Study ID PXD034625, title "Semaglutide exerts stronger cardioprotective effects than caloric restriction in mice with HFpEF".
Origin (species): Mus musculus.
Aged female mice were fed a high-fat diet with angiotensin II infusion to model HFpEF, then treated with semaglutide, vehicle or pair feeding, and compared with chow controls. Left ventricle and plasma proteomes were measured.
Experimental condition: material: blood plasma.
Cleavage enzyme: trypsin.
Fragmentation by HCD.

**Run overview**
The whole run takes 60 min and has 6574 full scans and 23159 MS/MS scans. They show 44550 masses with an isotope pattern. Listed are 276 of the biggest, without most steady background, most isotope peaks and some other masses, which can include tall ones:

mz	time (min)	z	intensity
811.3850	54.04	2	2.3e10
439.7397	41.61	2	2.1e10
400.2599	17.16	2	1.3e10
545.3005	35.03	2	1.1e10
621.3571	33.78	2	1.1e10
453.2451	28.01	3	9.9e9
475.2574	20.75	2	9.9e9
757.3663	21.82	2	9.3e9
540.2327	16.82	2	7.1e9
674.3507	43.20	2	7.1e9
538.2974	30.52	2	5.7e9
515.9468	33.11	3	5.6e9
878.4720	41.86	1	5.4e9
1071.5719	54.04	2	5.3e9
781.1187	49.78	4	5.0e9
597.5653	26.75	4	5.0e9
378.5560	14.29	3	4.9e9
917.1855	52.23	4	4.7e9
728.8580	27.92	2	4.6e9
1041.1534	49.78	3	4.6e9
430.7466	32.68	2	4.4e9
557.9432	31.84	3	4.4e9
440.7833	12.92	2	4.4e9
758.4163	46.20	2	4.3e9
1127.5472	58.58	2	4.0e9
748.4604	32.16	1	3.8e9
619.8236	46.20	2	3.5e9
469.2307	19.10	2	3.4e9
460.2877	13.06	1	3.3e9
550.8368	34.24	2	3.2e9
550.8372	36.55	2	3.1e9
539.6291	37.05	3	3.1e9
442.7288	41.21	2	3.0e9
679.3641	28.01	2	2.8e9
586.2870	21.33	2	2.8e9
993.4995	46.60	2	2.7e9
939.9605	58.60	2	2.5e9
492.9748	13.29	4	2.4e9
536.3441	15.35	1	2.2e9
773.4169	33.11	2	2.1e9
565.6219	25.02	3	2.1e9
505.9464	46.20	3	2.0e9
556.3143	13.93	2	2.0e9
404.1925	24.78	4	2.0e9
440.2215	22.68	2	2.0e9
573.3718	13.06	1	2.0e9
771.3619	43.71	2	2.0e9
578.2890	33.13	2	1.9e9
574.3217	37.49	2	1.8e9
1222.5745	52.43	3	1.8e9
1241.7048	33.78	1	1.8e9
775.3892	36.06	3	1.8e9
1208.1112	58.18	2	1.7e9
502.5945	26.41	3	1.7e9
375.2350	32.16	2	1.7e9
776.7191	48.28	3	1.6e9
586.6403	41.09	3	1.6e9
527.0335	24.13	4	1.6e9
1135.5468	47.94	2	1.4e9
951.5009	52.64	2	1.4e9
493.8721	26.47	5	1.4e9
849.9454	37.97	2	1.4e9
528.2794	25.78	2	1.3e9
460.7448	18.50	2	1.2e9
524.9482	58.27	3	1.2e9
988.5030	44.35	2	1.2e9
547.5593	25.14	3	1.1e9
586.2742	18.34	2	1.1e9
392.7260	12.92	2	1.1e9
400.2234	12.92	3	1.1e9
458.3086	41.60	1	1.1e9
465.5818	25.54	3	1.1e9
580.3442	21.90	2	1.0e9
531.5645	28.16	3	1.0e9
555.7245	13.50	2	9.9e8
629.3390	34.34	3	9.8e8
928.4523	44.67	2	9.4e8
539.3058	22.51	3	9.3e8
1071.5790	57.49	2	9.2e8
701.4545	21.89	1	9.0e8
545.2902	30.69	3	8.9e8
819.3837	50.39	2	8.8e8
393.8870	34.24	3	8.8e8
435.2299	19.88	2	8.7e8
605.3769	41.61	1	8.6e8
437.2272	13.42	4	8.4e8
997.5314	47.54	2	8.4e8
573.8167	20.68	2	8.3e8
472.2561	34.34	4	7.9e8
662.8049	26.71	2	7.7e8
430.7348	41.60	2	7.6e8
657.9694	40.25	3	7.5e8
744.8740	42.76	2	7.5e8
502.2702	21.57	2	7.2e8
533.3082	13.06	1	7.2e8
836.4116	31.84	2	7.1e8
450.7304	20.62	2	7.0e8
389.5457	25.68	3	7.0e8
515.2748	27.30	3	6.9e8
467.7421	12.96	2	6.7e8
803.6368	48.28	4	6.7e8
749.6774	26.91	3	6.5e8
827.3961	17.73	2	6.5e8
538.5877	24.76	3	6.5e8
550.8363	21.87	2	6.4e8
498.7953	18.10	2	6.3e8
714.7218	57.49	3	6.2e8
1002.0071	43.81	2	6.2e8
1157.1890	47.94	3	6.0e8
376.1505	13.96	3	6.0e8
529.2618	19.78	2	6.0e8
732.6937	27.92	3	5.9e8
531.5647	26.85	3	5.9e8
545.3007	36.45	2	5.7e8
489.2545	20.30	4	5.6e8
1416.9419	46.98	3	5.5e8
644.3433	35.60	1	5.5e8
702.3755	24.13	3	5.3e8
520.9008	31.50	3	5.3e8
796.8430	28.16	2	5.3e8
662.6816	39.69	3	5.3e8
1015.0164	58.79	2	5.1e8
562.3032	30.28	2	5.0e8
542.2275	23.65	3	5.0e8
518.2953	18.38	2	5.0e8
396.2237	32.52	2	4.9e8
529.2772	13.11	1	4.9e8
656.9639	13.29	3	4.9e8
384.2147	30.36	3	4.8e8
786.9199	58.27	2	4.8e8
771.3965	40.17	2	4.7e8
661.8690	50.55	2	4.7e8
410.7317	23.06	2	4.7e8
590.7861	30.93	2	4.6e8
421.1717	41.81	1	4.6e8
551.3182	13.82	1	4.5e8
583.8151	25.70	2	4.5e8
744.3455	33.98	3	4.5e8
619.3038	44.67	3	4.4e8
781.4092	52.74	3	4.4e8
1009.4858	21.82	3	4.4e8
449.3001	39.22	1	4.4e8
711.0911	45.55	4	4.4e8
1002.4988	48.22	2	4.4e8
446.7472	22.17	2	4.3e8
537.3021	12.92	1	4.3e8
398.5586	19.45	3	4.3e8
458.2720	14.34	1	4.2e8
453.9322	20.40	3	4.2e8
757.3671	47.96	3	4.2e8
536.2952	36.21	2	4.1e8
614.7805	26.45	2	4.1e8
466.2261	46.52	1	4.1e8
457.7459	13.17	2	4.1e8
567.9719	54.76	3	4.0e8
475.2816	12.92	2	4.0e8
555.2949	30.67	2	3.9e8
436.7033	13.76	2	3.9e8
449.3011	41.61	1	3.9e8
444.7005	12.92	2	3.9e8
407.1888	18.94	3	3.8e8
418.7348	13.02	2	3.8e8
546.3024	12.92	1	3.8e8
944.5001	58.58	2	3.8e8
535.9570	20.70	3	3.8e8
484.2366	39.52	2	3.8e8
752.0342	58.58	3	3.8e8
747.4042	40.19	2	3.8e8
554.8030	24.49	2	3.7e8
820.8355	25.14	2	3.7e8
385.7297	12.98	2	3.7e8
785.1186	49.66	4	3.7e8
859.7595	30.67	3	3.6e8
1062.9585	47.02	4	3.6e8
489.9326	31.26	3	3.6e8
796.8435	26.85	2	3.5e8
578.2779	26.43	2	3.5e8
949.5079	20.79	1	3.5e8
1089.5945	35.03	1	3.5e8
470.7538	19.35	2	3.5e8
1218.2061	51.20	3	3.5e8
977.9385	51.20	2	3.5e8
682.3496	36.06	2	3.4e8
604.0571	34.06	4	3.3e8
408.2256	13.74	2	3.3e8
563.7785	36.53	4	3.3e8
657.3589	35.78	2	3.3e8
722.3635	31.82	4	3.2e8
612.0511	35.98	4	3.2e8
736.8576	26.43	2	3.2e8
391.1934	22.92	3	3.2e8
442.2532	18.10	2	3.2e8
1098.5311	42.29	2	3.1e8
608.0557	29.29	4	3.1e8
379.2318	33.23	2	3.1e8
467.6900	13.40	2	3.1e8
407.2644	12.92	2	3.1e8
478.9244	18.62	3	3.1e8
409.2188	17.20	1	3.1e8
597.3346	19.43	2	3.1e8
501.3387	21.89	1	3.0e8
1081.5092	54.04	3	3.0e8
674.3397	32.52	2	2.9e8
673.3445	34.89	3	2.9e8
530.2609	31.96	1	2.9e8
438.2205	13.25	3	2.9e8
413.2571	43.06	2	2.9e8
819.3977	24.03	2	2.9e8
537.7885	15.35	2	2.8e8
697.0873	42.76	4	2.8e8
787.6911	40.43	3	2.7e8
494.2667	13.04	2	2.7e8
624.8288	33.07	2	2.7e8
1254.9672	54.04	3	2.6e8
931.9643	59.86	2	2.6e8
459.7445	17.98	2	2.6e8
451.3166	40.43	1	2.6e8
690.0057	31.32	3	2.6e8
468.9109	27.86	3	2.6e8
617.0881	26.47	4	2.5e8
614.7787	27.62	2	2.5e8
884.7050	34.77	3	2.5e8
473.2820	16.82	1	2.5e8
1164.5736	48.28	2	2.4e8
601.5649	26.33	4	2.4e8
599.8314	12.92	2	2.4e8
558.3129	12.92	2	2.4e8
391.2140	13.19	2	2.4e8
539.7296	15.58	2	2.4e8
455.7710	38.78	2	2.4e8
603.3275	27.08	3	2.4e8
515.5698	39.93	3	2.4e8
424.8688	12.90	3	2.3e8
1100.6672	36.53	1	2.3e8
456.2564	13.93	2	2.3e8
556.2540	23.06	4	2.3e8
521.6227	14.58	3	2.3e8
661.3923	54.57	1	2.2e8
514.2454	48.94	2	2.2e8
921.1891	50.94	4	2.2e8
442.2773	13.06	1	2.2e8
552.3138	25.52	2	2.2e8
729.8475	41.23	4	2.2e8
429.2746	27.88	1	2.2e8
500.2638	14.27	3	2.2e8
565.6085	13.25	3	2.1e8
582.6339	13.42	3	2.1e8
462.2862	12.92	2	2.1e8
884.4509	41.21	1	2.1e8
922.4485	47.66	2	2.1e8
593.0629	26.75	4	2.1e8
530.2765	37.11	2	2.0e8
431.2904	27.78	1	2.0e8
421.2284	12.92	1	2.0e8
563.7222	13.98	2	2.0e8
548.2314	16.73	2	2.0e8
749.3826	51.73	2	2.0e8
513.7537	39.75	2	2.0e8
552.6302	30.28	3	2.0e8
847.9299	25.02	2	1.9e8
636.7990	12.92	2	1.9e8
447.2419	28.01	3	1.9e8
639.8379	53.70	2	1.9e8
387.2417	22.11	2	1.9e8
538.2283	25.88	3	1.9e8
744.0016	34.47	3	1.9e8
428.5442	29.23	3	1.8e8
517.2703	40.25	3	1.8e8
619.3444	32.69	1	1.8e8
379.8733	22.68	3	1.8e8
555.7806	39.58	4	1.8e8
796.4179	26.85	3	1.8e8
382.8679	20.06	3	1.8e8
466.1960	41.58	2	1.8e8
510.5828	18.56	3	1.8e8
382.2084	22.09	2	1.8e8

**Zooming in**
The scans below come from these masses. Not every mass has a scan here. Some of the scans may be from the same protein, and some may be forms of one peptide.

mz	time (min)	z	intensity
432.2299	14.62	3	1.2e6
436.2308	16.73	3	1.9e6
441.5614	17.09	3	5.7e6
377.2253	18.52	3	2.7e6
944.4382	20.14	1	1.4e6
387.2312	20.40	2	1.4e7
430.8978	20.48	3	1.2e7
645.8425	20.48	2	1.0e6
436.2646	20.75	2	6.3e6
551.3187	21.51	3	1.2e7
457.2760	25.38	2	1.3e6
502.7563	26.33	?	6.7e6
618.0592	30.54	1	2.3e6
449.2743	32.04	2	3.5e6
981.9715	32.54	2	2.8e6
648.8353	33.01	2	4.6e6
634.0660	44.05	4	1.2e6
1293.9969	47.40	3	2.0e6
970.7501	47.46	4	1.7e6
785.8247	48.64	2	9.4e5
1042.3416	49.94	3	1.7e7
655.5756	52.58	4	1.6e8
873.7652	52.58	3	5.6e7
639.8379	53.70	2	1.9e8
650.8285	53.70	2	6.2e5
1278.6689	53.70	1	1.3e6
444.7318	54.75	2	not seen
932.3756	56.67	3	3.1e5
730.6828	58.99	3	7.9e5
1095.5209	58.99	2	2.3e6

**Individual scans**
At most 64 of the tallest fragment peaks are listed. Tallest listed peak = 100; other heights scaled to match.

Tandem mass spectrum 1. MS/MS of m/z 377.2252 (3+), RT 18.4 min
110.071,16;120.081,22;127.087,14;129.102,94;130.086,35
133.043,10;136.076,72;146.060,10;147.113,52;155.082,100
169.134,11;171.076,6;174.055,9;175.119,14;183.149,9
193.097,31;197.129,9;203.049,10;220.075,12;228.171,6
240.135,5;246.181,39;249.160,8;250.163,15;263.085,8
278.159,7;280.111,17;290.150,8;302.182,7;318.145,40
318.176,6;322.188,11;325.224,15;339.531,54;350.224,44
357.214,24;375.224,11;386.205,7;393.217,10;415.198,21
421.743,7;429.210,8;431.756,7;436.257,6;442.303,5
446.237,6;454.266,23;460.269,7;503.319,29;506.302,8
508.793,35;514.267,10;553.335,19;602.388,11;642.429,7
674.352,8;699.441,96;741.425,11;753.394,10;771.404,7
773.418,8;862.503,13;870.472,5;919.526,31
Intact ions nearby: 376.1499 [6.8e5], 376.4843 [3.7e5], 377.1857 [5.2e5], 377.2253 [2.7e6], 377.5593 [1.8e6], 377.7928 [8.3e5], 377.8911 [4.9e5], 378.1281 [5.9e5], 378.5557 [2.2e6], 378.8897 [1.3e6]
Ions assigned: int(PG-CO) at 127.087; y1-H2O at 129.102; y1-NH3 at 130.086; imm(Y) at 136.076; y1 at 147.113; int(PG) at 155.082; int(PV-CO) at 169.134; a2 at 183.149; int(PV) at 197.129; y2-H2O at 228.171; y2 at 246.181; int(PGY) at 318.145; int(PVK) at 325.224; y9+++ at 339.531; y6++ at 350.224; y3-H2O at 357.214; y3 at 375.224; int(PGYP) at 415.198; y7++ at 431.756; int(PVKE) at 454.266; y8++ at 460.269; y4 at 503.319; y9++ at 508.793; int(PGYPV) at 514.267; int(PVKEV) at 553.335; y5 at 602.388; y6 at 699.441; y7 at 862.503; y8 at 919.526
Assignment: LPGYPVKEVK, near certain, 99%
Source protein: Progranulin (Grn, P28798)

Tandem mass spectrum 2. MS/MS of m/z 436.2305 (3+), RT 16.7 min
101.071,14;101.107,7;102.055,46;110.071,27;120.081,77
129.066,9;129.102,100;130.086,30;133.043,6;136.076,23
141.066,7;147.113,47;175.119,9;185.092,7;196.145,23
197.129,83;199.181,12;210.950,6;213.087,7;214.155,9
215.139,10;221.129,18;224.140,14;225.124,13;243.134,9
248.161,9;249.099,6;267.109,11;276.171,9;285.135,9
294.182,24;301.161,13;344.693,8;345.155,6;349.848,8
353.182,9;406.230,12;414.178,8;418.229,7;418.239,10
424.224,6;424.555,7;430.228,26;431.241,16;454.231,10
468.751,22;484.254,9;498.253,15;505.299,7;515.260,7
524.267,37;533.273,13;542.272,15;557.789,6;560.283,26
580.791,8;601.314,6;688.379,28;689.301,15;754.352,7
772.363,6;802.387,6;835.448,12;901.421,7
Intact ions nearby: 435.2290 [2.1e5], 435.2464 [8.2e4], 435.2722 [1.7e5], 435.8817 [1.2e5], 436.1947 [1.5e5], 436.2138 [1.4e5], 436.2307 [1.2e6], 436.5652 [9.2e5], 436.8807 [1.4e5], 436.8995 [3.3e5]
Ions assigned: imm(K) at 101.107; y1-H2O at 129.102; y1-NH3 at 130.086; y1 at 147.113; y2 at 248.161; b5++ at 345.155; y4 at 406.230; prec-H2O+++ at 430.228; y5 at 505.299; b10++ at 580.791; b5 at 689.301; b6 at 802.387
Assignment: TW[Oxidation]RNDLVSATK, likely, 70%
Source protein: Inter-alpha-trypsin inhibitor heavy chain H2 (Itih2, Q61703), if the peptide is right

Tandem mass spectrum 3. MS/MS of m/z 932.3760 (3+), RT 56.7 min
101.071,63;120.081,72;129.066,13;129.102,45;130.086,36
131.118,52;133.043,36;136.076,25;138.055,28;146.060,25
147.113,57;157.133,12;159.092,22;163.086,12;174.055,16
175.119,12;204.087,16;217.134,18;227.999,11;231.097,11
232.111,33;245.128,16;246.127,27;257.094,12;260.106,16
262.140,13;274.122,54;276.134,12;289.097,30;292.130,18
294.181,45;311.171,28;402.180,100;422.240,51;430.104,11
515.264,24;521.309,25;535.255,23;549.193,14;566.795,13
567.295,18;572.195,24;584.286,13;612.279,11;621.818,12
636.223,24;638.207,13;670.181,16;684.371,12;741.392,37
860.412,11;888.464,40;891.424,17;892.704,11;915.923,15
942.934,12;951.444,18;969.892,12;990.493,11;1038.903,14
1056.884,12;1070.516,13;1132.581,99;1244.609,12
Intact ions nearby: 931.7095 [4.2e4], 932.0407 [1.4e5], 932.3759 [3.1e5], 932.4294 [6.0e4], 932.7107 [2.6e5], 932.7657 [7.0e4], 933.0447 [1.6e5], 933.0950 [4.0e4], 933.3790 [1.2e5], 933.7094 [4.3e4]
Ions assigned: no ion series assigned
Assignment: none found

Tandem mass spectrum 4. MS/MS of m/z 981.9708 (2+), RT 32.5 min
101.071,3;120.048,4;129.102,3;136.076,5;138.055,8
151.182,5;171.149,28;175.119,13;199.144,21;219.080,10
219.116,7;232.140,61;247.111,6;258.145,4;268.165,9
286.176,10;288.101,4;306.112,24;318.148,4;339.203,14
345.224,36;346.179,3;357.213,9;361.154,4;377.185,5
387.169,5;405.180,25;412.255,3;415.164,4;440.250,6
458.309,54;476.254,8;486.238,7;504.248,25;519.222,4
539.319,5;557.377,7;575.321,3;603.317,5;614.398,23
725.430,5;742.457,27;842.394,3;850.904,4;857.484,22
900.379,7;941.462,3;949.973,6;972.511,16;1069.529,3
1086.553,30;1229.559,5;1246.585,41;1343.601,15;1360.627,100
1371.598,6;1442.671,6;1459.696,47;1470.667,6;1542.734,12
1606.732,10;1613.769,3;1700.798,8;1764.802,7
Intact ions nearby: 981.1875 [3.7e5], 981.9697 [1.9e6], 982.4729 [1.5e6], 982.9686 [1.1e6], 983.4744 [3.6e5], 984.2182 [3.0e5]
Ions assigned: imm(Q) at 101.071; a2 at 171.149; y1 at 175.119; b2 at 199.144; int(AM[Oxidation]) at 219.080; int(M[Oxidation]V-CO) at 219.116; y2 at 232.140; int(M[Oxidation]V) at 247.111; int(VSA) at 258.145; b3-H2O at 268.165; b3 at 286.176; int(SAM[Oxidation]-H2O) at 288.101; int(SAM[Oxidation]) at 306.112; int(AM[Oxidation]V) at 318.148; b4-H2O at 339.203; y3 at 345.224; b4 at 357.213; int(M[Oxidation]VN) at 361.154; int(VSAM[Oxidation]) at 405.180; b5-CH4SO at 440.250; y4 at 458.309; a5 at 476.254; b5-H2O at 486.238; b5 at 504.248; b6-CH4SO at 539.319; y5 at 557.377; a6 at 575.321; b6 at 603.317; y6 at 614.398; y7-NH3 at 725.430; y7 at 742.457; y8 at 857.484; prec-CH4SO++ at 949.973; y9 at 972.511; y10-NH3 at 1069.529; y10 at 1086.553; y11-NH3 at 1229.559; y11 at 1246.585; y12-NH3 at 1343.601; y12 at 1360.627; y13-NH3 at 1442.671; y13 at 1459.696; y14-CH4SO at 1542.734; y14 at 1606.732; y15-CH4SO at 1613.769; y16-CH4SO at 1700.798; y16 at 1764.802
Assignment: VVSAM[Oxidation]VNC[Carbamidomethyl]NDDQGVLLGR, near certain, 99%
Source protein: Protein-glutamine gamma-glutamyltransferase 2 (Tgm2, P21981)

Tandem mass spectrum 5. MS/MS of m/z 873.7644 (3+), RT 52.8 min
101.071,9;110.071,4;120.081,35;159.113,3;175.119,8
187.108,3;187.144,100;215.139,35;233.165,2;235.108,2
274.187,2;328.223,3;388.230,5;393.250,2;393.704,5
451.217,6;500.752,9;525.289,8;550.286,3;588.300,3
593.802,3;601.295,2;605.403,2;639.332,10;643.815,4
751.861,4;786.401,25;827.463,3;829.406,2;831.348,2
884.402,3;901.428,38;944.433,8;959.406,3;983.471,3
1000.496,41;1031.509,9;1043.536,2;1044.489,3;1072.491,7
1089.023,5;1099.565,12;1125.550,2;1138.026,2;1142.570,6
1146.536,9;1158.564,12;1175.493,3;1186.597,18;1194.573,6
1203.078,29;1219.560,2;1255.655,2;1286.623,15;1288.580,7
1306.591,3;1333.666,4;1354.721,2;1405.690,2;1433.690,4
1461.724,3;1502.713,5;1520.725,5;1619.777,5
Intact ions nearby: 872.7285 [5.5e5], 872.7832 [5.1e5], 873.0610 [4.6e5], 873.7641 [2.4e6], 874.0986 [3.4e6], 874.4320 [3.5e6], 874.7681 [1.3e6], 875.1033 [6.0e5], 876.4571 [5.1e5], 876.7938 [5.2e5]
Ions assigned: imm(Q) at 101.071; imm(H) at 110.071; imm(F) at 120.081; int(SV-CO) at 159.113; y1 at 175.119; int(SV) at 187.108; a2 at 187.144; b2 at 215.139; int(FS) at 235.108; y2 at 274.187; b3 at 328.223; y3 at 388.230; y6++ at 393.704; y7++ at 451.217; y8++ at 500.752; y4 at 525.289; y9++ at 550.286; y10++ at 593.802; y5 at 639.332; b11++ at 643.815; b13-H2O++ at 751.861; y6 at 786.401; b7 at 827.463; y7-NH3 at 884.402; y7 at 901.428; y8-NH3 at 983.471; y8 at 1000.496; y17++ at 1031.509; b9 at 1043.536; y18++ at 1089.023; y9 at 1099.565; y19-NH3++ at 1138.026; y19++ at 1146.536; b10 at 1158.564; y10 at 1186.597; y20-NH3++ at 1194.573; y20++ at 1203.078; b11 at 1286.623; y11 at 1333.666; a12 at 1405.690; b12 at 1433.690; y12 at 1461.724; b13-H2O at 1502.713; b13 at 1520.725; b14 at 1619.777
Assignment: TILDDLRTDDQFSVVDFNHNVR, near certain, 99%
Source protein: Inter-alpha-trypsin inhibitor heavy chain H2 (Itih2, Q61703)

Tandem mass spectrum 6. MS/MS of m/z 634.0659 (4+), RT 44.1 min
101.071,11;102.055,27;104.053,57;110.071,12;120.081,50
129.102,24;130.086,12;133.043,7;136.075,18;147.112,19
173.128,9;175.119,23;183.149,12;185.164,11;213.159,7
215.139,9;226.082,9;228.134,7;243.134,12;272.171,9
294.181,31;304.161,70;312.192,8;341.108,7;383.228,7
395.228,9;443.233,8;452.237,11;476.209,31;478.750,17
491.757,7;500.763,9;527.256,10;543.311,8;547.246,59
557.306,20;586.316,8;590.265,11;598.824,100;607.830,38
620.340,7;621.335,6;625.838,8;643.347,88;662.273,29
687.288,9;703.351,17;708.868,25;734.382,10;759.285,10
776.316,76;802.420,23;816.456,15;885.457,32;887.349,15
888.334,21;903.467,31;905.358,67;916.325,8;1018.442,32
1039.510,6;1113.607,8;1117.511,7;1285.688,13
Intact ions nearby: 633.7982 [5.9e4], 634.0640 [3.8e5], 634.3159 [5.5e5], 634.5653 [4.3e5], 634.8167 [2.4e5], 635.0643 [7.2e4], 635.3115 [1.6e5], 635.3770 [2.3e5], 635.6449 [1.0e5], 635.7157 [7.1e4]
Ions assigned: imm(E) at 102.055; imm(M) at 104.053; imm(H) at 110.071; a2 at 173.128; y1 at 175.119; int(IV-CO) at 185.164; int(IV) at 213.159; int(LT) at 215.139; int(IE) at 243.134; int(TPL-H2O) at 294.181; y2 at 304.161; int(TPL) at 312.192; int(PLTA) at 383.228; b8-H2O++ at 443.233; b8++ at 452.237; y4 at 476.209; b9-H2O++ at 491.757; b9++ at 500.763; y5 at 547.246; b10++ at 557.306; b5 at 590.265; b11-H2O++ at 598.824; b11++ at 607.830; b12++ at 643.347; y6 at 662.273; b6 at 703.351; b13++ at 708.868; y7-NH3 at 759.285; y7 at 776.316; b7 at 802.420; b8-H2O at 885.457; y8-H2O at 887.349; y8-NH3 at 888.334; b8 at 903.467; y8 at 905.358; y9 at 1018.442; b10 at 1113.607; y10 at 1117.511; b12 at 1285.688
Assignment: SLDHHIVTPLTAMVIENDAGDER, near certain, 99%
Source protein: Inter-alpha-trypsin inhibitor heavy chain H2 (Itih2, Q61703)

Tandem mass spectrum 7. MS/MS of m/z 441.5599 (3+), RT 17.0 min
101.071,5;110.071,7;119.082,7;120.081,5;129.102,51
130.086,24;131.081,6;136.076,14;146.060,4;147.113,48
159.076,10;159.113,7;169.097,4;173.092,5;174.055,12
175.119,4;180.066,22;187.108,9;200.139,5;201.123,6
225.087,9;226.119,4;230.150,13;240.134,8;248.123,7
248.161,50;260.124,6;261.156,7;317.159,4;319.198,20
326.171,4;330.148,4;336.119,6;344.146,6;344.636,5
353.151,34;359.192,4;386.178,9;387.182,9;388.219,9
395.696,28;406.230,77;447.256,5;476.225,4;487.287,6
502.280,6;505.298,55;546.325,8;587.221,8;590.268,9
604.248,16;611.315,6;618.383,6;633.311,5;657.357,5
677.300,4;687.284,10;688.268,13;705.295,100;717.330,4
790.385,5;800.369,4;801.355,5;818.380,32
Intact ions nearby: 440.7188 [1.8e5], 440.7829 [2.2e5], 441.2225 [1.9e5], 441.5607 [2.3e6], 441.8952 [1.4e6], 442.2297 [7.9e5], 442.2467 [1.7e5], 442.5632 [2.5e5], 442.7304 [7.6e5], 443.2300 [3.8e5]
Ions assigned: y1-H2O at 129.102; y1-NH3 at 130.086; int(SA-CO) at 131.081; y1 at 147.113; int(SA) at 159.076; int(VS-CO) at 159.113; int(VS-H2O) at 169.097; int(AT) at 173.092; int(VS) at 187.108; y2-H2O at 230.150; y2 at 248.161; int(SAT) at 260.124; y3 at 319.198; b5-H2O++ at 344.146; b5-NH3++ at 344.636; b5++ at 353.151; int(VSAT) at 359.192; int(RND) at 386.178; y4-H2O at 388.219; y4 at 406.230; b3 at 476.225; y5-H2O at 487.287; y9++ at 502.280; y5 at 505.298; b4 at 590.268; int(W[Dioxidation]RND) at 604.248; y10++ at 611.315; y6 at 618.383; a5 at 677.300; b5-H2O at 687.284; b5-NH3 at 688.268; b5 at 705.295; a6 at 790.385; b6-H2O at 800.369; b6-NH3 at 801.355; b6 at 818.380
Assignment: TW[Dioxidation]RNDLVSATK, very likely, 90%
Source protein: Inter-alpha-trypsin inhibitor heavy chain H2 (Itih2, Q61703)

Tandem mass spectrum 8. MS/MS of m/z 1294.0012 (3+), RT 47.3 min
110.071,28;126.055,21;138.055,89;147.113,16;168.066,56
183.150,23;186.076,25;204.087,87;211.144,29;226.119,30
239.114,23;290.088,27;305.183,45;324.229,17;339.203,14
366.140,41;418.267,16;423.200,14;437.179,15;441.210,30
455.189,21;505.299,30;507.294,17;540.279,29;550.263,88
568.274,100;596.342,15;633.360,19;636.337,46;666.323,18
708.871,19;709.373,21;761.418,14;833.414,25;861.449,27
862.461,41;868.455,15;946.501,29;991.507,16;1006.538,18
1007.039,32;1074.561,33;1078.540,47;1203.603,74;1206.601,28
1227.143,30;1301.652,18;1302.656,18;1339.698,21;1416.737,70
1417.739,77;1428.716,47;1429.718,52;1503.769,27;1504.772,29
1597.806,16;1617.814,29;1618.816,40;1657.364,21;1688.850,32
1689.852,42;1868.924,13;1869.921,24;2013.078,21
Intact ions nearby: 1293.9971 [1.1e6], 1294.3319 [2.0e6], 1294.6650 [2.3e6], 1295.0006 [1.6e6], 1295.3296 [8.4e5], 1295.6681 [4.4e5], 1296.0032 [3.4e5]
Ions assigned: imm(H) at 110.071; y1 at 147.113; int(LP-CO) at 183.150; int(LP) at 211.144; int(PQ) at 226.119; b2 at 239.114; y3 at 305.183; int(PLL) at 324.229; int(QPL) at 339.203; y4 at 418.267; b4-H2O at 437.179; int(PAGSQ) at 441.210; b4 at 455.189; y5 at 505.299; int(PPALQ) at 507.294; a5 at 540.279; b5-H2O at 550.263; b5 at 568.274; int(PLLANS) at 596.342; y6 at 633.360; int(PPALQE) at 636.337; y13++ at 708.871; y13++ M+1 at 709.373; y7 at 761.418; b8 at 833.414; y8 at 862.461; b9 at 946.501; y9 at 991.507; y19++ at 1006.538; y19++ M+1 at 1007.039; b10 at 1074.561; y10 at 1078.540; b11 at 1203.603; y11 at 1206.601; y12-NH3 at 1302.656; y13 at 1416.737; y13 M+1 at 1417.739; b13 at 1428.716; b13 M+1 at 1429.718; y14 at 1503.769; y14 M+1 at 1504.772; y15 at 1617.814; y15 M+1 at 1618.816; y16 at 1688.850; y16 M+1 at 1689.852; b18 at 1868.924; b18 M+1 at 1869.921
Assignment: HTESLPPALQEPQPAGSQPLLANSPLQSETQQSLGTK, near certain, 99%
Source protein: Cell growth regulator with EF hand domain protein 1 (Cgref1, Q8R1U2)

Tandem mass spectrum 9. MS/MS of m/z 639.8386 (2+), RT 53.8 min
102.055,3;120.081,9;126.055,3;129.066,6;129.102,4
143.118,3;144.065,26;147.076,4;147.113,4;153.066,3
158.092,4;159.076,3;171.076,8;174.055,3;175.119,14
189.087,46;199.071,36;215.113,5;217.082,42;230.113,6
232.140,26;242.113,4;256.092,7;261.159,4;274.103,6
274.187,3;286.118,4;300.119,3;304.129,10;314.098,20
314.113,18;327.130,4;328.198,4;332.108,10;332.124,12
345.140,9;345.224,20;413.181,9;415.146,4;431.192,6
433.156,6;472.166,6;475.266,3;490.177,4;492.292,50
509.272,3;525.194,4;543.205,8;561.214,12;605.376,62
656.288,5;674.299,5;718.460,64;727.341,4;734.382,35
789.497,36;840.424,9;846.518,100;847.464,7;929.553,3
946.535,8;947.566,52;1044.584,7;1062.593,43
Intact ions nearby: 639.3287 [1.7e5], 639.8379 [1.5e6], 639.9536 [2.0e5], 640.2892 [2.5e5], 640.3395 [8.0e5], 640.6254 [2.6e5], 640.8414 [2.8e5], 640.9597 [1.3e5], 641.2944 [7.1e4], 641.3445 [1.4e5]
Ions assigned: imm(F) at 120.081; int(GA) at 129.066; y1-NH3 at 158.092; int(TG) at 159.076; y1 at 175.119; a2 at 189.087; b2-H2O at 199.071; y2-NH3 at 215.113; b2 at 217.082; int(TGA) at 230.113; y2 at 232.140; int(DTG-H2O) at 256.092; int(LF) at 261.159; int(DTG) at 274.103; b3-H2O at 314.098; y3-NH3 at 328.198; b3 at 332.108; int(DTGA) at 345.140; y3 at 345.224; b4-H2O at 415.146; b4 at 433.156; b5-H2O at 472.166; y4-NH3 at 475.266; b5 at 490.177; y4 at 492.292; b6-H2O at 543.205; b6 at 561.214; y5 at 605.376; b7-H2O at 656.288; b7 at 674.299; y6 at 718.460; y7 at 789.497; y8 at 846.518; y9-H2O at 929.553; y9 at 947.566; y10-H2O at 1044.584; y10 at 1062.593
Assignment: DTDTGALLFIGR, near certain, 99%
Source protein: Pigment epithelium-derived factor (Serpinf1, P97298)

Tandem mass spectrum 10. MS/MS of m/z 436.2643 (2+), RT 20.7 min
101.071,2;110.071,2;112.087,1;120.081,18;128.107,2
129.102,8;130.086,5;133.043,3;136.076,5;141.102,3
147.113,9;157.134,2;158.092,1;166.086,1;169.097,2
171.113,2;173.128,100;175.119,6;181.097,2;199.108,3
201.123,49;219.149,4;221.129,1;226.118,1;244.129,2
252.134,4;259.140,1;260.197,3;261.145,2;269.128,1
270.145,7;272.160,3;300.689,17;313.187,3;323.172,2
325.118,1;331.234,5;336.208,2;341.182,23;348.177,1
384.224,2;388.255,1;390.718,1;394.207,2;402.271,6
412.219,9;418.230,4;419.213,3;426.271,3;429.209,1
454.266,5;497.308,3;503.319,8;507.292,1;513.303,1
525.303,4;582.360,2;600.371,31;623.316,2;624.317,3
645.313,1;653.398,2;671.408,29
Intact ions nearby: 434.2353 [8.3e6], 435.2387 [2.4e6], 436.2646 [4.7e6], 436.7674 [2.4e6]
Ions assigned: y1-H2O at 129.102; y1-NH3 at 130.086; int(AP-CO) at 141.102; y1 at 147.113; int(AP) at 169.097; int(PT-CO) at 171.113; a2 at 173.128; int(PT-H2O) at 181.097; int(PT) at 199.108; b2 at 201.123; int(TAA-H2O) at 226.118; int(TAA) at 244.129; int(APT-H2O) at 252.134; y2 at 260.197; int(APT) at 270.145; b3 at 272.160; y6++ at 300.689; y3 at 331.234; y7++ at 336.208; int(APTA) at 341.182; y4 at 402.271; int(PTAAI) at 454.266; y5 at 503.319; y6-H2O at 582.360; y6 at 600.371; y7-H2O at 653.398; y7 at 671.408
Assignment: SLAPTAAIK, near certain, 99%
Source protein: Inter-alpha-trypsin inhibitor heavy chain H2 (Itih2, Q61703)

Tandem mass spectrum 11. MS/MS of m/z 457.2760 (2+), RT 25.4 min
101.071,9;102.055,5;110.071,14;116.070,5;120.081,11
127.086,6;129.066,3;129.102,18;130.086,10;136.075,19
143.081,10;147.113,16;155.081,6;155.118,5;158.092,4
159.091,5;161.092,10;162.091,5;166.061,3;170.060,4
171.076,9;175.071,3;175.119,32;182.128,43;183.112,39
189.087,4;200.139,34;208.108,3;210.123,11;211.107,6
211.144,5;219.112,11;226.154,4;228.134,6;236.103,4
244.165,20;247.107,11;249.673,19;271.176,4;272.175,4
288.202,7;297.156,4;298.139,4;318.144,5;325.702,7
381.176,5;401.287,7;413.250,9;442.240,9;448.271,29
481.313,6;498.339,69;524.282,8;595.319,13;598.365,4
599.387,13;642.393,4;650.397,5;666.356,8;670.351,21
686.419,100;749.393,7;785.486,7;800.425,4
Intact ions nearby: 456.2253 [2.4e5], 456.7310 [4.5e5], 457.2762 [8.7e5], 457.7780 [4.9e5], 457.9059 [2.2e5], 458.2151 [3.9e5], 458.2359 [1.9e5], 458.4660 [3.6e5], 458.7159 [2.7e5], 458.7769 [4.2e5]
Ions assigned: a1 at 101.071; y1-NH3 at 158.092; int(ST-CO) at 161.092; int(ST-H2O) at 171.076; y1 at 175.119; int(ST) at 189.087; a2 at 200.139; b2-H2O at 210.123; b2-NH3 at 211.107; int(PL) at 211.144; b2 at 228.134; y4++ at 249.673; y2-NH3 at 271.176; y2 at 288.202; b3-H2O at 297.156; b3-NH3 at 298.139; y3 at 401.287; prec-H2O++ at 448.271; y4-NH3 at 481.313; y4 at 498.339; y5 at 599.387; y6 at 686.419; y7 at 785.486
Assignment: QVSTPLLR, near certain, 99%
Source protein: Inter-alpha-trypsin inhibitor heavy chain H2 (Itih2, Q61703)

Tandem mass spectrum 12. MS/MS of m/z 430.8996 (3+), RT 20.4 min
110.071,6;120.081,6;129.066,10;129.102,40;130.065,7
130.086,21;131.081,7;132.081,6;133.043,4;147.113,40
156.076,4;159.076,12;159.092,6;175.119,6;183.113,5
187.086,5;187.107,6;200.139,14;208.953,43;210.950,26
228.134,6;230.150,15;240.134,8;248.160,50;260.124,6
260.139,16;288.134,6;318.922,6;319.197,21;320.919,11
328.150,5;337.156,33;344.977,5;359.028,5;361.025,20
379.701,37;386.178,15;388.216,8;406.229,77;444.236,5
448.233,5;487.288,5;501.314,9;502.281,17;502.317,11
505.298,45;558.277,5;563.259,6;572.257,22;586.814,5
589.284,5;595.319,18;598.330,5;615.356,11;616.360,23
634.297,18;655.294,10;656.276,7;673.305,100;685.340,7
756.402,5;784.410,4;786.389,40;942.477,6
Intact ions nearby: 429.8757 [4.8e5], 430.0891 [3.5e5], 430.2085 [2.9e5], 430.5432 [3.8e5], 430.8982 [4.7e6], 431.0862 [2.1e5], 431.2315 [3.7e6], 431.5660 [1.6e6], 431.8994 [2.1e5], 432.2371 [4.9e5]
Against scan 7, this peptide measures about 31.98 Da lighter. Shared peaks include scan 7's y1, y2, y3, y4, y5 and y9++. Moved by the same mass, divided by the ion's charge: scan 7's b3 to 444.236, b4 to 558.277, b5 to 673.305, b5++ to 337.156, b6 to 786.389.
Ions assigned: y1-H2O at 129.102; y1-NH3 at 130.086; int(SA-CO) at 131.081; y1 at 147.113; int(SA) at 159.076; imm(W) at 159.092; int(VS) at 187.107; y2-H2O at 230.150; y2 at 248.160; int(SAT) at 260.124; a2 at 260.139; b2 at 288.134; y3 at 319.197; b5-H2O++ at 328.150; b5++ at 337.156; int(RND) at 386.178; y4-H2O at 388.216; y4 at 406.229; b3 at 444.236; y5-H2O at 487.288; y9++ at 502.281; y5 at 505.298; b4 at 558.277; int(WRND) at 572.257; y10++ at 595.319; b5-H2O at 655.294; b5-NH3 at 656.276; b5 at 673.305; b6 at 786.389
Assignment: TWRNDLVSATK, near certain, 99%
Source protein: Inter-alpha-trypsin inhibitor heavy chain H2 (Itih2, Q61703)

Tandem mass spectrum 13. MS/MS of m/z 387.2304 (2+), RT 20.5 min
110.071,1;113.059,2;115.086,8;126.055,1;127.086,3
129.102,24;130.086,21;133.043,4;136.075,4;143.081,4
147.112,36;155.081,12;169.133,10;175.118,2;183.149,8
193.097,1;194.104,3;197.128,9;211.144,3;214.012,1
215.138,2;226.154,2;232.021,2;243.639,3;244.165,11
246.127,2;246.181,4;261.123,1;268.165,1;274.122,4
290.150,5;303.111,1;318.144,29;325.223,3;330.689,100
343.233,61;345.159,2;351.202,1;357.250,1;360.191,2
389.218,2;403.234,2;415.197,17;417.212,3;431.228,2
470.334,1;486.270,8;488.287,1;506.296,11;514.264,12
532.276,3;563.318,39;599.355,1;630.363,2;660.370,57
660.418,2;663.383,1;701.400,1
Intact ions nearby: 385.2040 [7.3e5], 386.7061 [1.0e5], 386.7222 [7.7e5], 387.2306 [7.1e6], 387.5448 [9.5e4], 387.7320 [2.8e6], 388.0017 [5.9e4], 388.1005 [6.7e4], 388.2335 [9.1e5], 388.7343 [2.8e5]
Against scan 1, this peptide measures about 356.21 Da lighter. Recurring here: scan 1's y1 and y2. Moved by the same mass, divided by the ion's charge: that scan's y6 to 343.233 (y3 here), y7 to 506.296 (y4 here), y8 to 563.318 (y5 here), y9++ to 330.689 (y6++ here).
Ions assigned: int(PG-CO) at 127.086; y1-H2O at 129.102; y1-NH3 at 130.086; imm(Y) at 136.075; y1 at 147.112; int(PG) at 155.081; int(PV-CO) at 169.133; a2 at 183.149; int(PV) at 197.128; b2 at 211.144; y2 at 246.181; int(YP) at 261.123; b3 at 268.165; int(PGY) at 318.144; y3-H2O at 325.223; y6++ at 330.689; y3 at 343.233; int(YPV) at 360.191; a4 at 403.234; int(PGYP) at 415.197; int(GYPV) at 417.212; b4 at 431.228; y4-H2O at 488.287; y4 at 506.296; int(PGYPV) at 514.264; y5 at 563.318; y6 at 660.370
Assignment: LPGYPVK, near certain, 99%
Source protein: Progranulin (Grn, P28798)

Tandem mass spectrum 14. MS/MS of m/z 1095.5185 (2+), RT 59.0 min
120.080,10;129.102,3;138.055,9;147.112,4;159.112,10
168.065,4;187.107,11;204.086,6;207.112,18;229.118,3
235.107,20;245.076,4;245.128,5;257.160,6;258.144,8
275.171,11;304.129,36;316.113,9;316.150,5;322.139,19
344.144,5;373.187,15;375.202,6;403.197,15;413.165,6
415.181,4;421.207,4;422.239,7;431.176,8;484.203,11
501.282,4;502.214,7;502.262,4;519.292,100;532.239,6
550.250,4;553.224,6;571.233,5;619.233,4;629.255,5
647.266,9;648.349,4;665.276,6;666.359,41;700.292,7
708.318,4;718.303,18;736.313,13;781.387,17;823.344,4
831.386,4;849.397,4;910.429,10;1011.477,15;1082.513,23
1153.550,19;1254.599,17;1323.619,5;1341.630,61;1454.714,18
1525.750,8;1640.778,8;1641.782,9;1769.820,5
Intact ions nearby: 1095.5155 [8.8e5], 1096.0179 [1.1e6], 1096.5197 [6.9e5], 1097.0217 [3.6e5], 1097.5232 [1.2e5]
Ions assigned: imm(F) at 120.080; y1-H2O at 129.102; y1 at 147.112; int(SV-CO) at 159.112; int(SV) at 187.107; a2 at 207.112; int(VE) at 229.118; b2 at 235.107; int(ED) at 245.076; int(FP) at 245.128; y2-H2O at 257.160; y2-NH3 at 258.144; y2 at 275.171; b3-H2O at 304.129; int(EDA) at 316.113; int(SVE) at 316.150; b3 at 322.139; int(VED) at 344.144; int(PFQ) at 373.187; b4-H2O at 403.197; int(VEDA) at 415.181; b4 at 421.207; y3 at 422.239; int(SVED) at 431.176; y4-H2O at 501.282; y4-NH3 at 502.262; y4 at 519.292; b5-H2O at 532.239; b5 at 550.250; b6-H2O at 647.266; b6 at 665.276; y5 at 666.359; a7 at 708.318; b7-H2O at 718.303; b7 at 736.313; y6 at 781.387; b8-H2O at 831.386; b8 at 849.397; y7 at 910.429; y8 at 1011.477; y9 at 1082.513; y10 at 1153.550; y11 at 1254.599; y12-H2O at 1323.619; y12 at 1341.630; y13 at 1454.714; y14 at 1525.750; y15 at 1640.778; y15 M+1 at 1641.782; y16 at 1769.820
Assignment: SFSVEDAISTAATEDFPFQK, near certain, 99%
Source protein: Growth/differentiation factor 2 (Gdf2, Q9WV56)

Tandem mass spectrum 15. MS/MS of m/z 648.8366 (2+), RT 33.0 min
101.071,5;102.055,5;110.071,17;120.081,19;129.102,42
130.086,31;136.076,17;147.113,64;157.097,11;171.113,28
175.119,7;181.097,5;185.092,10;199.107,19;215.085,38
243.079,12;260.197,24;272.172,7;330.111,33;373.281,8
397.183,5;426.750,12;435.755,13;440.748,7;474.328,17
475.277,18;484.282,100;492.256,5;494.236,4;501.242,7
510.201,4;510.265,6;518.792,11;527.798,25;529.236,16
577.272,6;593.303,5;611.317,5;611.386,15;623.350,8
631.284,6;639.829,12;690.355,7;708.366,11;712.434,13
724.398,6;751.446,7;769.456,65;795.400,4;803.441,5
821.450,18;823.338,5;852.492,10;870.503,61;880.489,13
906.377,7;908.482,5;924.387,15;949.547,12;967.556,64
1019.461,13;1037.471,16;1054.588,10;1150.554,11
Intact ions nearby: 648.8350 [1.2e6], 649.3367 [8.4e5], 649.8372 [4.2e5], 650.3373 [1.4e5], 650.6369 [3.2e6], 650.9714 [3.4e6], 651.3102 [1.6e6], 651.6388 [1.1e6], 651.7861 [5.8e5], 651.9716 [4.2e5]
Ions assigned: imm(H) at 110.071; y1-H2O at 129.102; y1-NH3 at 130.086; y1 at 147.113; int(SP-CO) at 157.097; int(PT-CO) at 171.113; int(PT-H2O) at 181.097; int(SP) at 185.092; int(PT) at 199.107; a2 at 215.085; b2 at 243.079; y2 at 260.197; b3 at 330.111; y3 at 373.281; int(TGTH) at 397.183; y8-H2O++ at 426.750; y8++ at 435.755; y4 at 474.328; y9-H2O++ at 475.277; y9++ at 484.282; int(PTGTH) at 494.236; b5-H2O at 510.201; y10-H2O++ at 518.792; y10++ at 527.798; y5 at 611.386; prec-H2O++ at 639.829; y6 at 712.434; y7-H2O at 751.446; y7 at 769.456; b8 at 823.338; y8-H2O at 852.492; y8 at 870.503; b9-H2O at 906.377; b9 at 924.387; y9-H2O at 949.547; y9 at 967.556; b10-H2O at 1019.461; b10 at 1037.471; y10 at 1054.588; b11 at 1150.554
Assignment: C[Pyro-carbamidomethyl]VSPTGTHTLLK, likely, 75%
Source protein: Progranulin (Grn, P28798), if the peptide is right

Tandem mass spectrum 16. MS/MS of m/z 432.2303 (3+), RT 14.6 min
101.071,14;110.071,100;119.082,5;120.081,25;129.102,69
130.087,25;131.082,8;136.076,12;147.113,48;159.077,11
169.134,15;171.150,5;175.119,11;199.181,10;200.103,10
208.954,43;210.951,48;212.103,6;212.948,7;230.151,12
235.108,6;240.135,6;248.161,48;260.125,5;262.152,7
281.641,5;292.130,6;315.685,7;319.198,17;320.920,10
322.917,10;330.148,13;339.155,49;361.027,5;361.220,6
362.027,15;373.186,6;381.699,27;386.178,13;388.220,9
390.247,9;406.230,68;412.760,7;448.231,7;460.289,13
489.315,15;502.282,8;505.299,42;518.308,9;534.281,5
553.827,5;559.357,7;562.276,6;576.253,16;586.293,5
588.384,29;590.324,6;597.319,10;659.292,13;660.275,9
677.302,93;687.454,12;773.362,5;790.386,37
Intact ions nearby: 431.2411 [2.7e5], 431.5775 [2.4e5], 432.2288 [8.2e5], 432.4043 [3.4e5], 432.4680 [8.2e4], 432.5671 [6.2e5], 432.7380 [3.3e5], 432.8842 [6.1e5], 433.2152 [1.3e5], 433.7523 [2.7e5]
Compared with scan 12, the neutral mass is about 3.99 Da heavier. Shared peaks include scan 12's y1, y2, y3, y4, y5 and y9++. Shifted by that mass, divided by the ion's charge: scan 12's b2 to 292.130, b3 to 448.231, b4 to 562.276, b5 to 677.302, b5++ to 339.155.
Ions assigned: y1-H2O at 129.102; y1-NH3 at 130.087; int(SA-CO) at 131.082; y1 at 147.113; int(SA) at 159.077; y2-H2O at 230.151; y2 at 248.161; int(SAT) at 260.125; b4++ at 281.641; b2 at 292.130; y3 at 319.198; b5-H2O++ at 330.148; b5++ at 339.155; int(RND) at 386.178; y4-H2O at 388.220; y4 at 406.230; b3 at 448.231; y9++ at 502.282; y5 at 505.299; a4 at 534.281; b4 at 562.276; int(W[Trp->Kynurenin]RND) at 576.253; y10++ at 597.319; b5-H2O at 659.292; b5-NH3 at 660.275; b5 at 677.302; b6-NH3 at 773.362; b6 at 790.386
Assignment: TW[Trp->Kynurenin]RNDLVSATK, very likely, 90%
Source protein: Inter-alpha-trypsin inhibitor heavy chain H2 (Itih2, Q61703)

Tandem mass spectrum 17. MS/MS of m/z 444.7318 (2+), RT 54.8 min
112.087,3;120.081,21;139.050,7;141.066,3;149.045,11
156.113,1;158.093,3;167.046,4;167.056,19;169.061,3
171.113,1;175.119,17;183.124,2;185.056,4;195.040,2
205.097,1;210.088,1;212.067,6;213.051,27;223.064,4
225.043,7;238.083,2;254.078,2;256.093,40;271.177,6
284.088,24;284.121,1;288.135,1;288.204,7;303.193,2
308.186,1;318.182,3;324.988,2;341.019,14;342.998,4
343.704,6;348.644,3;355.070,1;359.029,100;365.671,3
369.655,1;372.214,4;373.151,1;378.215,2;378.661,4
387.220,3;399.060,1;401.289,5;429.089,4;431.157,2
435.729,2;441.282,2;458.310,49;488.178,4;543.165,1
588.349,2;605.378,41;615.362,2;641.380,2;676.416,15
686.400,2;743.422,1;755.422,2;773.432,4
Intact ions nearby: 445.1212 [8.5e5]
Ions assigned: imm(R-NH3) at 112.087; y1-NH3 at 158.093; b2-H2O at 169.061; y1 at 175.119; y2-NH3 at 271.177; y2 at 288.204; b3 at 373.151; y6-H2O++ at 378.215; y6++ at 387.220; y3 at 401.289; prec-H2O++ at 435.729; b4 at 488.178; y6-H2O at 755.422; y6 at 773.432
Assignment: DAWDLLR, likely, 75%
Source protein: Laminin subunit alpha-2 (Lama2, Q60675), if the peptide is right

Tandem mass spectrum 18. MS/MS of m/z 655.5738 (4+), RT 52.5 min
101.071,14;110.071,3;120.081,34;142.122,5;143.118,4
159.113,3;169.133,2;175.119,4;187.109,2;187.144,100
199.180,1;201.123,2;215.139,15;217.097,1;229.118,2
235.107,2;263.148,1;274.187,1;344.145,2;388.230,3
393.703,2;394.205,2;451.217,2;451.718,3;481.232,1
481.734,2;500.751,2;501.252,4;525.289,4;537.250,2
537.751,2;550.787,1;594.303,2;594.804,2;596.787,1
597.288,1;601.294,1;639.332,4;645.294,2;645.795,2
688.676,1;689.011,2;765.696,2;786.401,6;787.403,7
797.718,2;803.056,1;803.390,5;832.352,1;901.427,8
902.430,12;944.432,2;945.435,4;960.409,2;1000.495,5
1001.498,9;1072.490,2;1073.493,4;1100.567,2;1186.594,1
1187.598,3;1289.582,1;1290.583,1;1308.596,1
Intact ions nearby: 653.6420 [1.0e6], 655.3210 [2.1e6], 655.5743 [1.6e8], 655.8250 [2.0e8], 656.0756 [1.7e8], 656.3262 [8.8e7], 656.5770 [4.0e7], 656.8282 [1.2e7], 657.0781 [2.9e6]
The same neutral mass as scan 5, at another charge and at about the same time. Recurring here: that scan's y5, y6, y6++, y7, y7++, y8, y8++ and y10.
Ions assigned: imm(Q) at 101.071; imm(H) at 110.071; imm(F) at 120.081; int(SV-CO) at 159.113; y1 at 175.119; int(SV) at 187.109; a2 at 187.144; int(LD-CO) at 201.123; b2 at 215.139; int(FS-H2O) at 217.097; int(LD) at 229.118; int(FS) at 235.107; y4++ at 263.148; y2 at 274.187; int(LDD) at 344.145; y3 at 388.230; y6++ at 393.703; y7++ at 451.217; y8++ at 500.751; y4 at 525.289; y5 at 639.332; y6 at 786.401; y7 at 901.427; y8 at 1000.495; y10 at 1186.594
Assignment: TILDDLRTDDQFSVVDFNHNVR, very likely, 90%
Source protein: Inter-alpha-trypsin inhibitor heavy chain H2 (Itih2, Q61703)

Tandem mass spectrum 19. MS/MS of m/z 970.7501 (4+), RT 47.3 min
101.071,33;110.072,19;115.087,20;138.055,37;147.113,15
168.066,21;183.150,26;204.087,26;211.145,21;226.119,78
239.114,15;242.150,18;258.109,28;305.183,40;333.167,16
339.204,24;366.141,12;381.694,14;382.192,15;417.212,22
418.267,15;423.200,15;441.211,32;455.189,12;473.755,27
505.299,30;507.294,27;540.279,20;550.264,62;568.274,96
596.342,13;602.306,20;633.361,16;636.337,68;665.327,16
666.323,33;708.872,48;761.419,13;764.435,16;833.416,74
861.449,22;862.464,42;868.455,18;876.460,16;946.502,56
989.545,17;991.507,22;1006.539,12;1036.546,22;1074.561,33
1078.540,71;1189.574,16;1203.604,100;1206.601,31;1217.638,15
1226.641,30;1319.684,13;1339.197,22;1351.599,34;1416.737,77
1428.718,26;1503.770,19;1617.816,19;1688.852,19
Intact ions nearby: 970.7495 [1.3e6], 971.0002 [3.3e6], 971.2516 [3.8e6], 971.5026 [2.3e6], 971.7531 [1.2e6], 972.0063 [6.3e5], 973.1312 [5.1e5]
Same neutral mass as scan 8, at another charge and at about the same time. Shared peaks include scan 8's y10, y11, y13, y13++, y14, y15, y16 and y19++.
Ions assigned: imm(Q) at 101.071; imm(H) at 110.072; y1 at 147.113; int(LP-CO) at 183.150; int(LP) at 211.145; int(PQ) at 226.119; b2 at 239.114; int(LQ) at 242.150; int(QE) at 258.109; y3 at 305.183; b6++ at 333.167; int(QPL) at 339.204; b7++ at 381.694; b8++ at 417.212; y4 at 418.267; int(PAGSQ) at 441.211; b4 at 455.189; b9++ at 473.755; y5 at 505.299; int(PPALQ) at 507.294; a5 at 540.279; b5-H2O at 550.264; b5 at 568.274; int(PLLANS) at 596.342; b11++ at 602.306; y6 at 633.361; int(PPALQE) at 636.337; b6 at 665.327; y13++ at 708.872; y7 at 761.419; b8 at 833.416; y8 at 862.464; b9 at 946.502; y9 at 991.507; y19++ at 1006.539; b10 at 1074.561; y10 at 1078.540; y11-NH3 at 1189.574; b11 at 1203.604; y11 at 1206.601; y24-H2O++ at 1217.638; y24++ at 1226.641; y12 at 1319.684; y26++ at 1339.197; y13 at 1416.737; b13 at 1428.718; y14 at 1503.770; y15 at 1617.816; y16 at 1688.852
Assignment: HTESLPPALQEPQPAGSQPLLANSPLQSETQQSLGTK, near certain, 99%
Source protein: Cell growth regulator with EF hand domain protein 1 (Cgref1, Q8R1U2)

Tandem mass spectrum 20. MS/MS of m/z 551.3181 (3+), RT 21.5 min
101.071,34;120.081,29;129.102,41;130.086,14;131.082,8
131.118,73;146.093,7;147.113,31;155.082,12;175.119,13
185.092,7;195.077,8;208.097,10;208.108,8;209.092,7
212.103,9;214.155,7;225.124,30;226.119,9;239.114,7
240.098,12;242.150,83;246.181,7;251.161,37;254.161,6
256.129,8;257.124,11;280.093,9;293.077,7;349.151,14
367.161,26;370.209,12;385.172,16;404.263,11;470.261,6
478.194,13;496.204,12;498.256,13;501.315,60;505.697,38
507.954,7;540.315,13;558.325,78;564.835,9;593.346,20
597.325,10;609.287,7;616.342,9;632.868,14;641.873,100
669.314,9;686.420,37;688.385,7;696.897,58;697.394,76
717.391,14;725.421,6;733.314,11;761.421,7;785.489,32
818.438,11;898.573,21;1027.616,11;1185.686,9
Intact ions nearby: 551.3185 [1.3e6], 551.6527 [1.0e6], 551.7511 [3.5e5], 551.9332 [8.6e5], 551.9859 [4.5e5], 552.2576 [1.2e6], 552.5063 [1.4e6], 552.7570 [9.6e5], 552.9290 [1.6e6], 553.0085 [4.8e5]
Ions assigned: imm(Q) at 101.071; y1-H2O at 129.102; y1-NH3 at 130.086; y1 at 147.113; int(PG) at 155.082; a2 at 214.155; b2-NH3 at 225.124; int(QP) at 226.119; b2 at 242.150; y2 at 246.181; int(PGT) at 256.129; int(QQ) at 257.124; b3 at 370.209; int(PGTE) at 385.172; int(PGTEL) at 498.256; y6-H2O at 540.315; y6 at 558.325; y11++ at 564.835; y12++ at 593.346; int(PGTELV) at 597.325; b12-NH3++ at 616.342; y13-H2O++ at 632.868; y13++ at 641.873; y7 at 686.420; y14-H2O++ at 696.897; y14-NH3++ at 697.394; y15-NH3++ at 761.421; y8 at 785.489; y9 at 898.573; y10 at 1027.616; y12 at 1185.686
Assignment: LQQPGTELVKPGASVK, near certain, 99%
Source protein: Ig heavy chain V region 23 (P01748)

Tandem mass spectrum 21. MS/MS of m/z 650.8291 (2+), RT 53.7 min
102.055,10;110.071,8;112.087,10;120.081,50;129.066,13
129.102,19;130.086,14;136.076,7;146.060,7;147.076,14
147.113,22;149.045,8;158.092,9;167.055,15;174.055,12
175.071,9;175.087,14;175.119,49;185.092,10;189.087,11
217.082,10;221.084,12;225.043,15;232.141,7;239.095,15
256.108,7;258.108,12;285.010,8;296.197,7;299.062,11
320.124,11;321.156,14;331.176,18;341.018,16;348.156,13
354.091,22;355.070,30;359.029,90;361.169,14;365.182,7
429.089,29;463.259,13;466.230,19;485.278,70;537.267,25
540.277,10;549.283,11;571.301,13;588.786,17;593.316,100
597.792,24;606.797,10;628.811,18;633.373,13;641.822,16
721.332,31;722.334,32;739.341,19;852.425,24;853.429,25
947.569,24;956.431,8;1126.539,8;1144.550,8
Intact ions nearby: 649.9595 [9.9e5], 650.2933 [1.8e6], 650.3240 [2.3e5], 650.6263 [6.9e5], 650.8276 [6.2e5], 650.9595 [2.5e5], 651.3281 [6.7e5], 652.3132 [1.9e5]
Against scan 9, this peptide measures about 21.98 Da heavier. Recurring here: scan 9's b2, y1, y2 and y9. Moved by the same mass: that scan's b3 to 354.091.
Ions assigned: imm(R-NH3) at 112.087; imm(F) at 120.081; y1-NH3 at 158.092; y1 at 175.119; a2 at 189.087; b2 at 217.082; y2 at 232.141; b3 at 354.091; y11++ at 593.316; prec-H2O++ at 641.822; y9 at 947.569; b9 at 956.431; b11 at 1126.539
Assignment: DTDTGALLFIGR and a sodium ion in place of a proton (+21.982 Da), position not fixed by the fragments, very likely, 90%
Source protein: Pigment epithelium-derived factor (Serpinf1, P97298)

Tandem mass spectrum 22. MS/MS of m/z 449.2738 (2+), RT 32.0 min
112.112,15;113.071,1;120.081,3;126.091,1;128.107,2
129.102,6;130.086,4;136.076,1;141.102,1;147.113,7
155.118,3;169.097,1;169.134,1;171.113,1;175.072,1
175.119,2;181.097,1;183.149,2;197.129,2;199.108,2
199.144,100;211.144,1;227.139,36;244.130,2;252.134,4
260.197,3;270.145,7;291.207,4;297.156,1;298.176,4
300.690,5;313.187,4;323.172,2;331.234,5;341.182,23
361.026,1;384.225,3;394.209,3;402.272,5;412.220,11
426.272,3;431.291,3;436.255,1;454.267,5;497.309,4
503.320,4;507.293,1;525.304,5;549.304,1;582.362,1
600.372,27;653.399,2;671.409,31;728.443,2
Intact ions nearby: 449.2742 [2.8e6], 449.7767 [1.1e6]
Compared with scan 10, this peptide measures about 26.02 Da heavier. Recurring here: scan 10's y1, y2, y3, y4, y5, y6, y6++ and y7. Moved by the same mass: that scan's b2 to 227.139, b3 to 298.176.
Ions assigned: y1-H2O at 129.102; y1-NH3 at 130.086; int(AP-CO) at 141.102; y1 at 147.113; int(AP) at 169.097; int(PT-CO) at 171.113; int(PT-H2O) at 181.097; int(PT) at 199.108; a2 at 199.144; b2 at 227.139; int(TAA) at 244.130; int(APT-H2O) at 252.134; y2 at 260.197; int(APT) at 270.145; b3 at 298.176; y6++ at 300.690; y3 at 331.234; int(APTA) at 341.182; y4 at 402.272; int(PTAAI) at 454.267; y5 at 503.320; b6-H2O at 549.304; y6-H2O at 582.362; y6 at 600.372; y7-H2O at 653.399; y7 at 671.409
Assignment: [Delta:H(2)C(2)]-SLAPTAAIK, likely, 70%
Source protein: Inter-alpha-trypsin inhibitor heavy chain H2 (Itih2, Q61703), if the peptide is right

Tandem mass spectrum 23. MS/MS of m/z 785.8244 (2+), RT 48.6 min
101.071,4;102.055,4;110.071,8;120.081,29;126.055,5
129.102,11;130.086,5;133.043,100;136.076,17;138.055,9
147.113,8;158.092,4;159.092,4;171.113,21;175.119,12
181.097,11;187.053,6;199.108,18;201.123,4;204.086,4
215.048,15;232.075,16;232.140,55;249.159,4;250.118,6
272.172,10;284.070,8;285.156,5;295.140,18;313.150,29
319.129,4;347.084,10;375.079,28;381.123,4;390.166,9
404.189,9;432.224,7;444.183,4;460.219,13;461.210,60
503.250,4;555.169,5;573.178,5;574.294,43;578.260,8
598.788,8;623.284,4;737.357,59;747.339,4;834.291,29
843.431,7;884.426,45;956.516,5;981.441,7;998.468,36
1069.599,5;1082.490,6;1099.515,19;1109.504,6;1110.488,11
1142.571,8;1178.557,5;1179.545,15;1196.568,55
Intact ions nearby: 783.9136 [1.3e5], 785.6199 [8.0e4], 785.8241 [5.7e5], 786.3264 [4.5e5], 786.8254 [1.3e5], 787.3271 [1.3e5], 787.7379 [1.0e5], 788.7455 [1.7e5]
Ions assigned: no ion series assigned
Assignment: not identified

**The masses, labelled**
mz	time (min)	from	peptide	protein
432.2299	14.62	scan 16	TW[Trp->Kynurenin]RNDLVSATK	Itih2
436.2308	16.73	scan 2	TW[Oxidation]RNDLVSATK (uncertain)	Itih2, if the peptide is right
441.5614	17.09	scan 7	TW[Dioxidation]RNDLVSATK	Itih2
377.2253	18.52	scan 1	LPGYPVKEVK	Grn
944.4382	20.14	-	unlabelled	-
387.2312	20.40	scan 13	LPGYPVK	Grn
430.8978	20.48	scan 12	TWRNDLVSATK	Itih2
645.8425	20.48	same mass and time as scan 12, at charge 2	TWRNDLVSATK	Itih2
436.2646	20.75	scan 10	SLAPTAAIK	Itih2
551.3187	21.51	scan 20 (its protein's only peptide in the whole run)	LQQPGTELVKPGASVK	Ig heavy chain V region 23 (P01748) (rests on one peptide)
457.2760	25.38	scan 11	QVSTPLLR	Itih2
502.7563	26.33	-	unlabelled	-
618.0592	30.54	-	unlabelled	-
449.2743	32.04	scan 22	[Delta:H(2)C(2)]-SLAPTAAIK (uncertain)	Itih2, if the peptide is right
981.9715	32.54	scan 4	VVSAM[Oxidation]VNC[Carbamidomethyl]NDDQGVLLGR	Tgm2
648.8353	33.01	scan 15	C[Pyro-carbamidomethyl]VSPTGTHTLLK (uncertain)	Grn, if the peptide is right
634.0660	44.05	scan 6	SLDHHIVTPLTAMVIENDAGDER	Itih2
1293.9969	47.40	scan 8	HTESLPPALQEPQPAGSQPLLANSPLQSETQQSLGTK	Cgref1
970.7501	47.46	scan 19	HTESLPPALQEPQPAGSQPLLANSPLQSETQQSLGTK	Cgref1
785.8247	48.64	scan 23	unlabelled	-
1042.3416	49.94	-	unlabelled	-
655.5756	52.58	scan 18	TILDDLRTDDQFSVVDFNHNVR	Itih2
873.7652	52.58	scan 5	TILDDLRTDDQFSVVDFNHNVR	Itih2
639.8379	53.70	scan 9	DTDTGALLFIGR	Serpinf1
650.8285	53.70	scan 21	DTDTGALLFIGR with a sodium ion in place of a proton (+21.982 Da); the site is not settled	Serpinf1
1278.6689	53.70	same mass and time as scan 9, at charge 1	DTDTGALLFIGR	Serpinf1
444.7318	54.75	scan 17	DAWDLLR (uncertain)	Lama2, if the peptide is right
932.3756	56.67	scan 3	unlabelled	-
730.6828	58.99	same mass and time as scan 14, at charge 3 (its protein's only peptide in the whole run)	SFSVEDAISTAATEDFPFQK	Gdf2 (rests on one peptide)
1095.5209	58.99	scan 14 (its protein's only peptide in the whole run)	SFSVEDAISTAATEDFPFQK	Gdf2 (rests on one peptide)

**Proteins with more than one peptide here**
- Scans 1 and 13: 2 peptides of Progranulin (Grn, P28798). These scans cover residues 272-281 of its 589 residues. Scan 15 may belong here too.
- Scans 5, 6, 7, 10, 11, 12, 16 and 18: 5 peptides of Inter-alpha-trypsin inhibitor heavy chain H2 (Itih2, Q61703). These scans cover residues 335-367, 492-499, 597-605 and 616-638 of its 946 residues. Scans 2 and 22 may belong here too.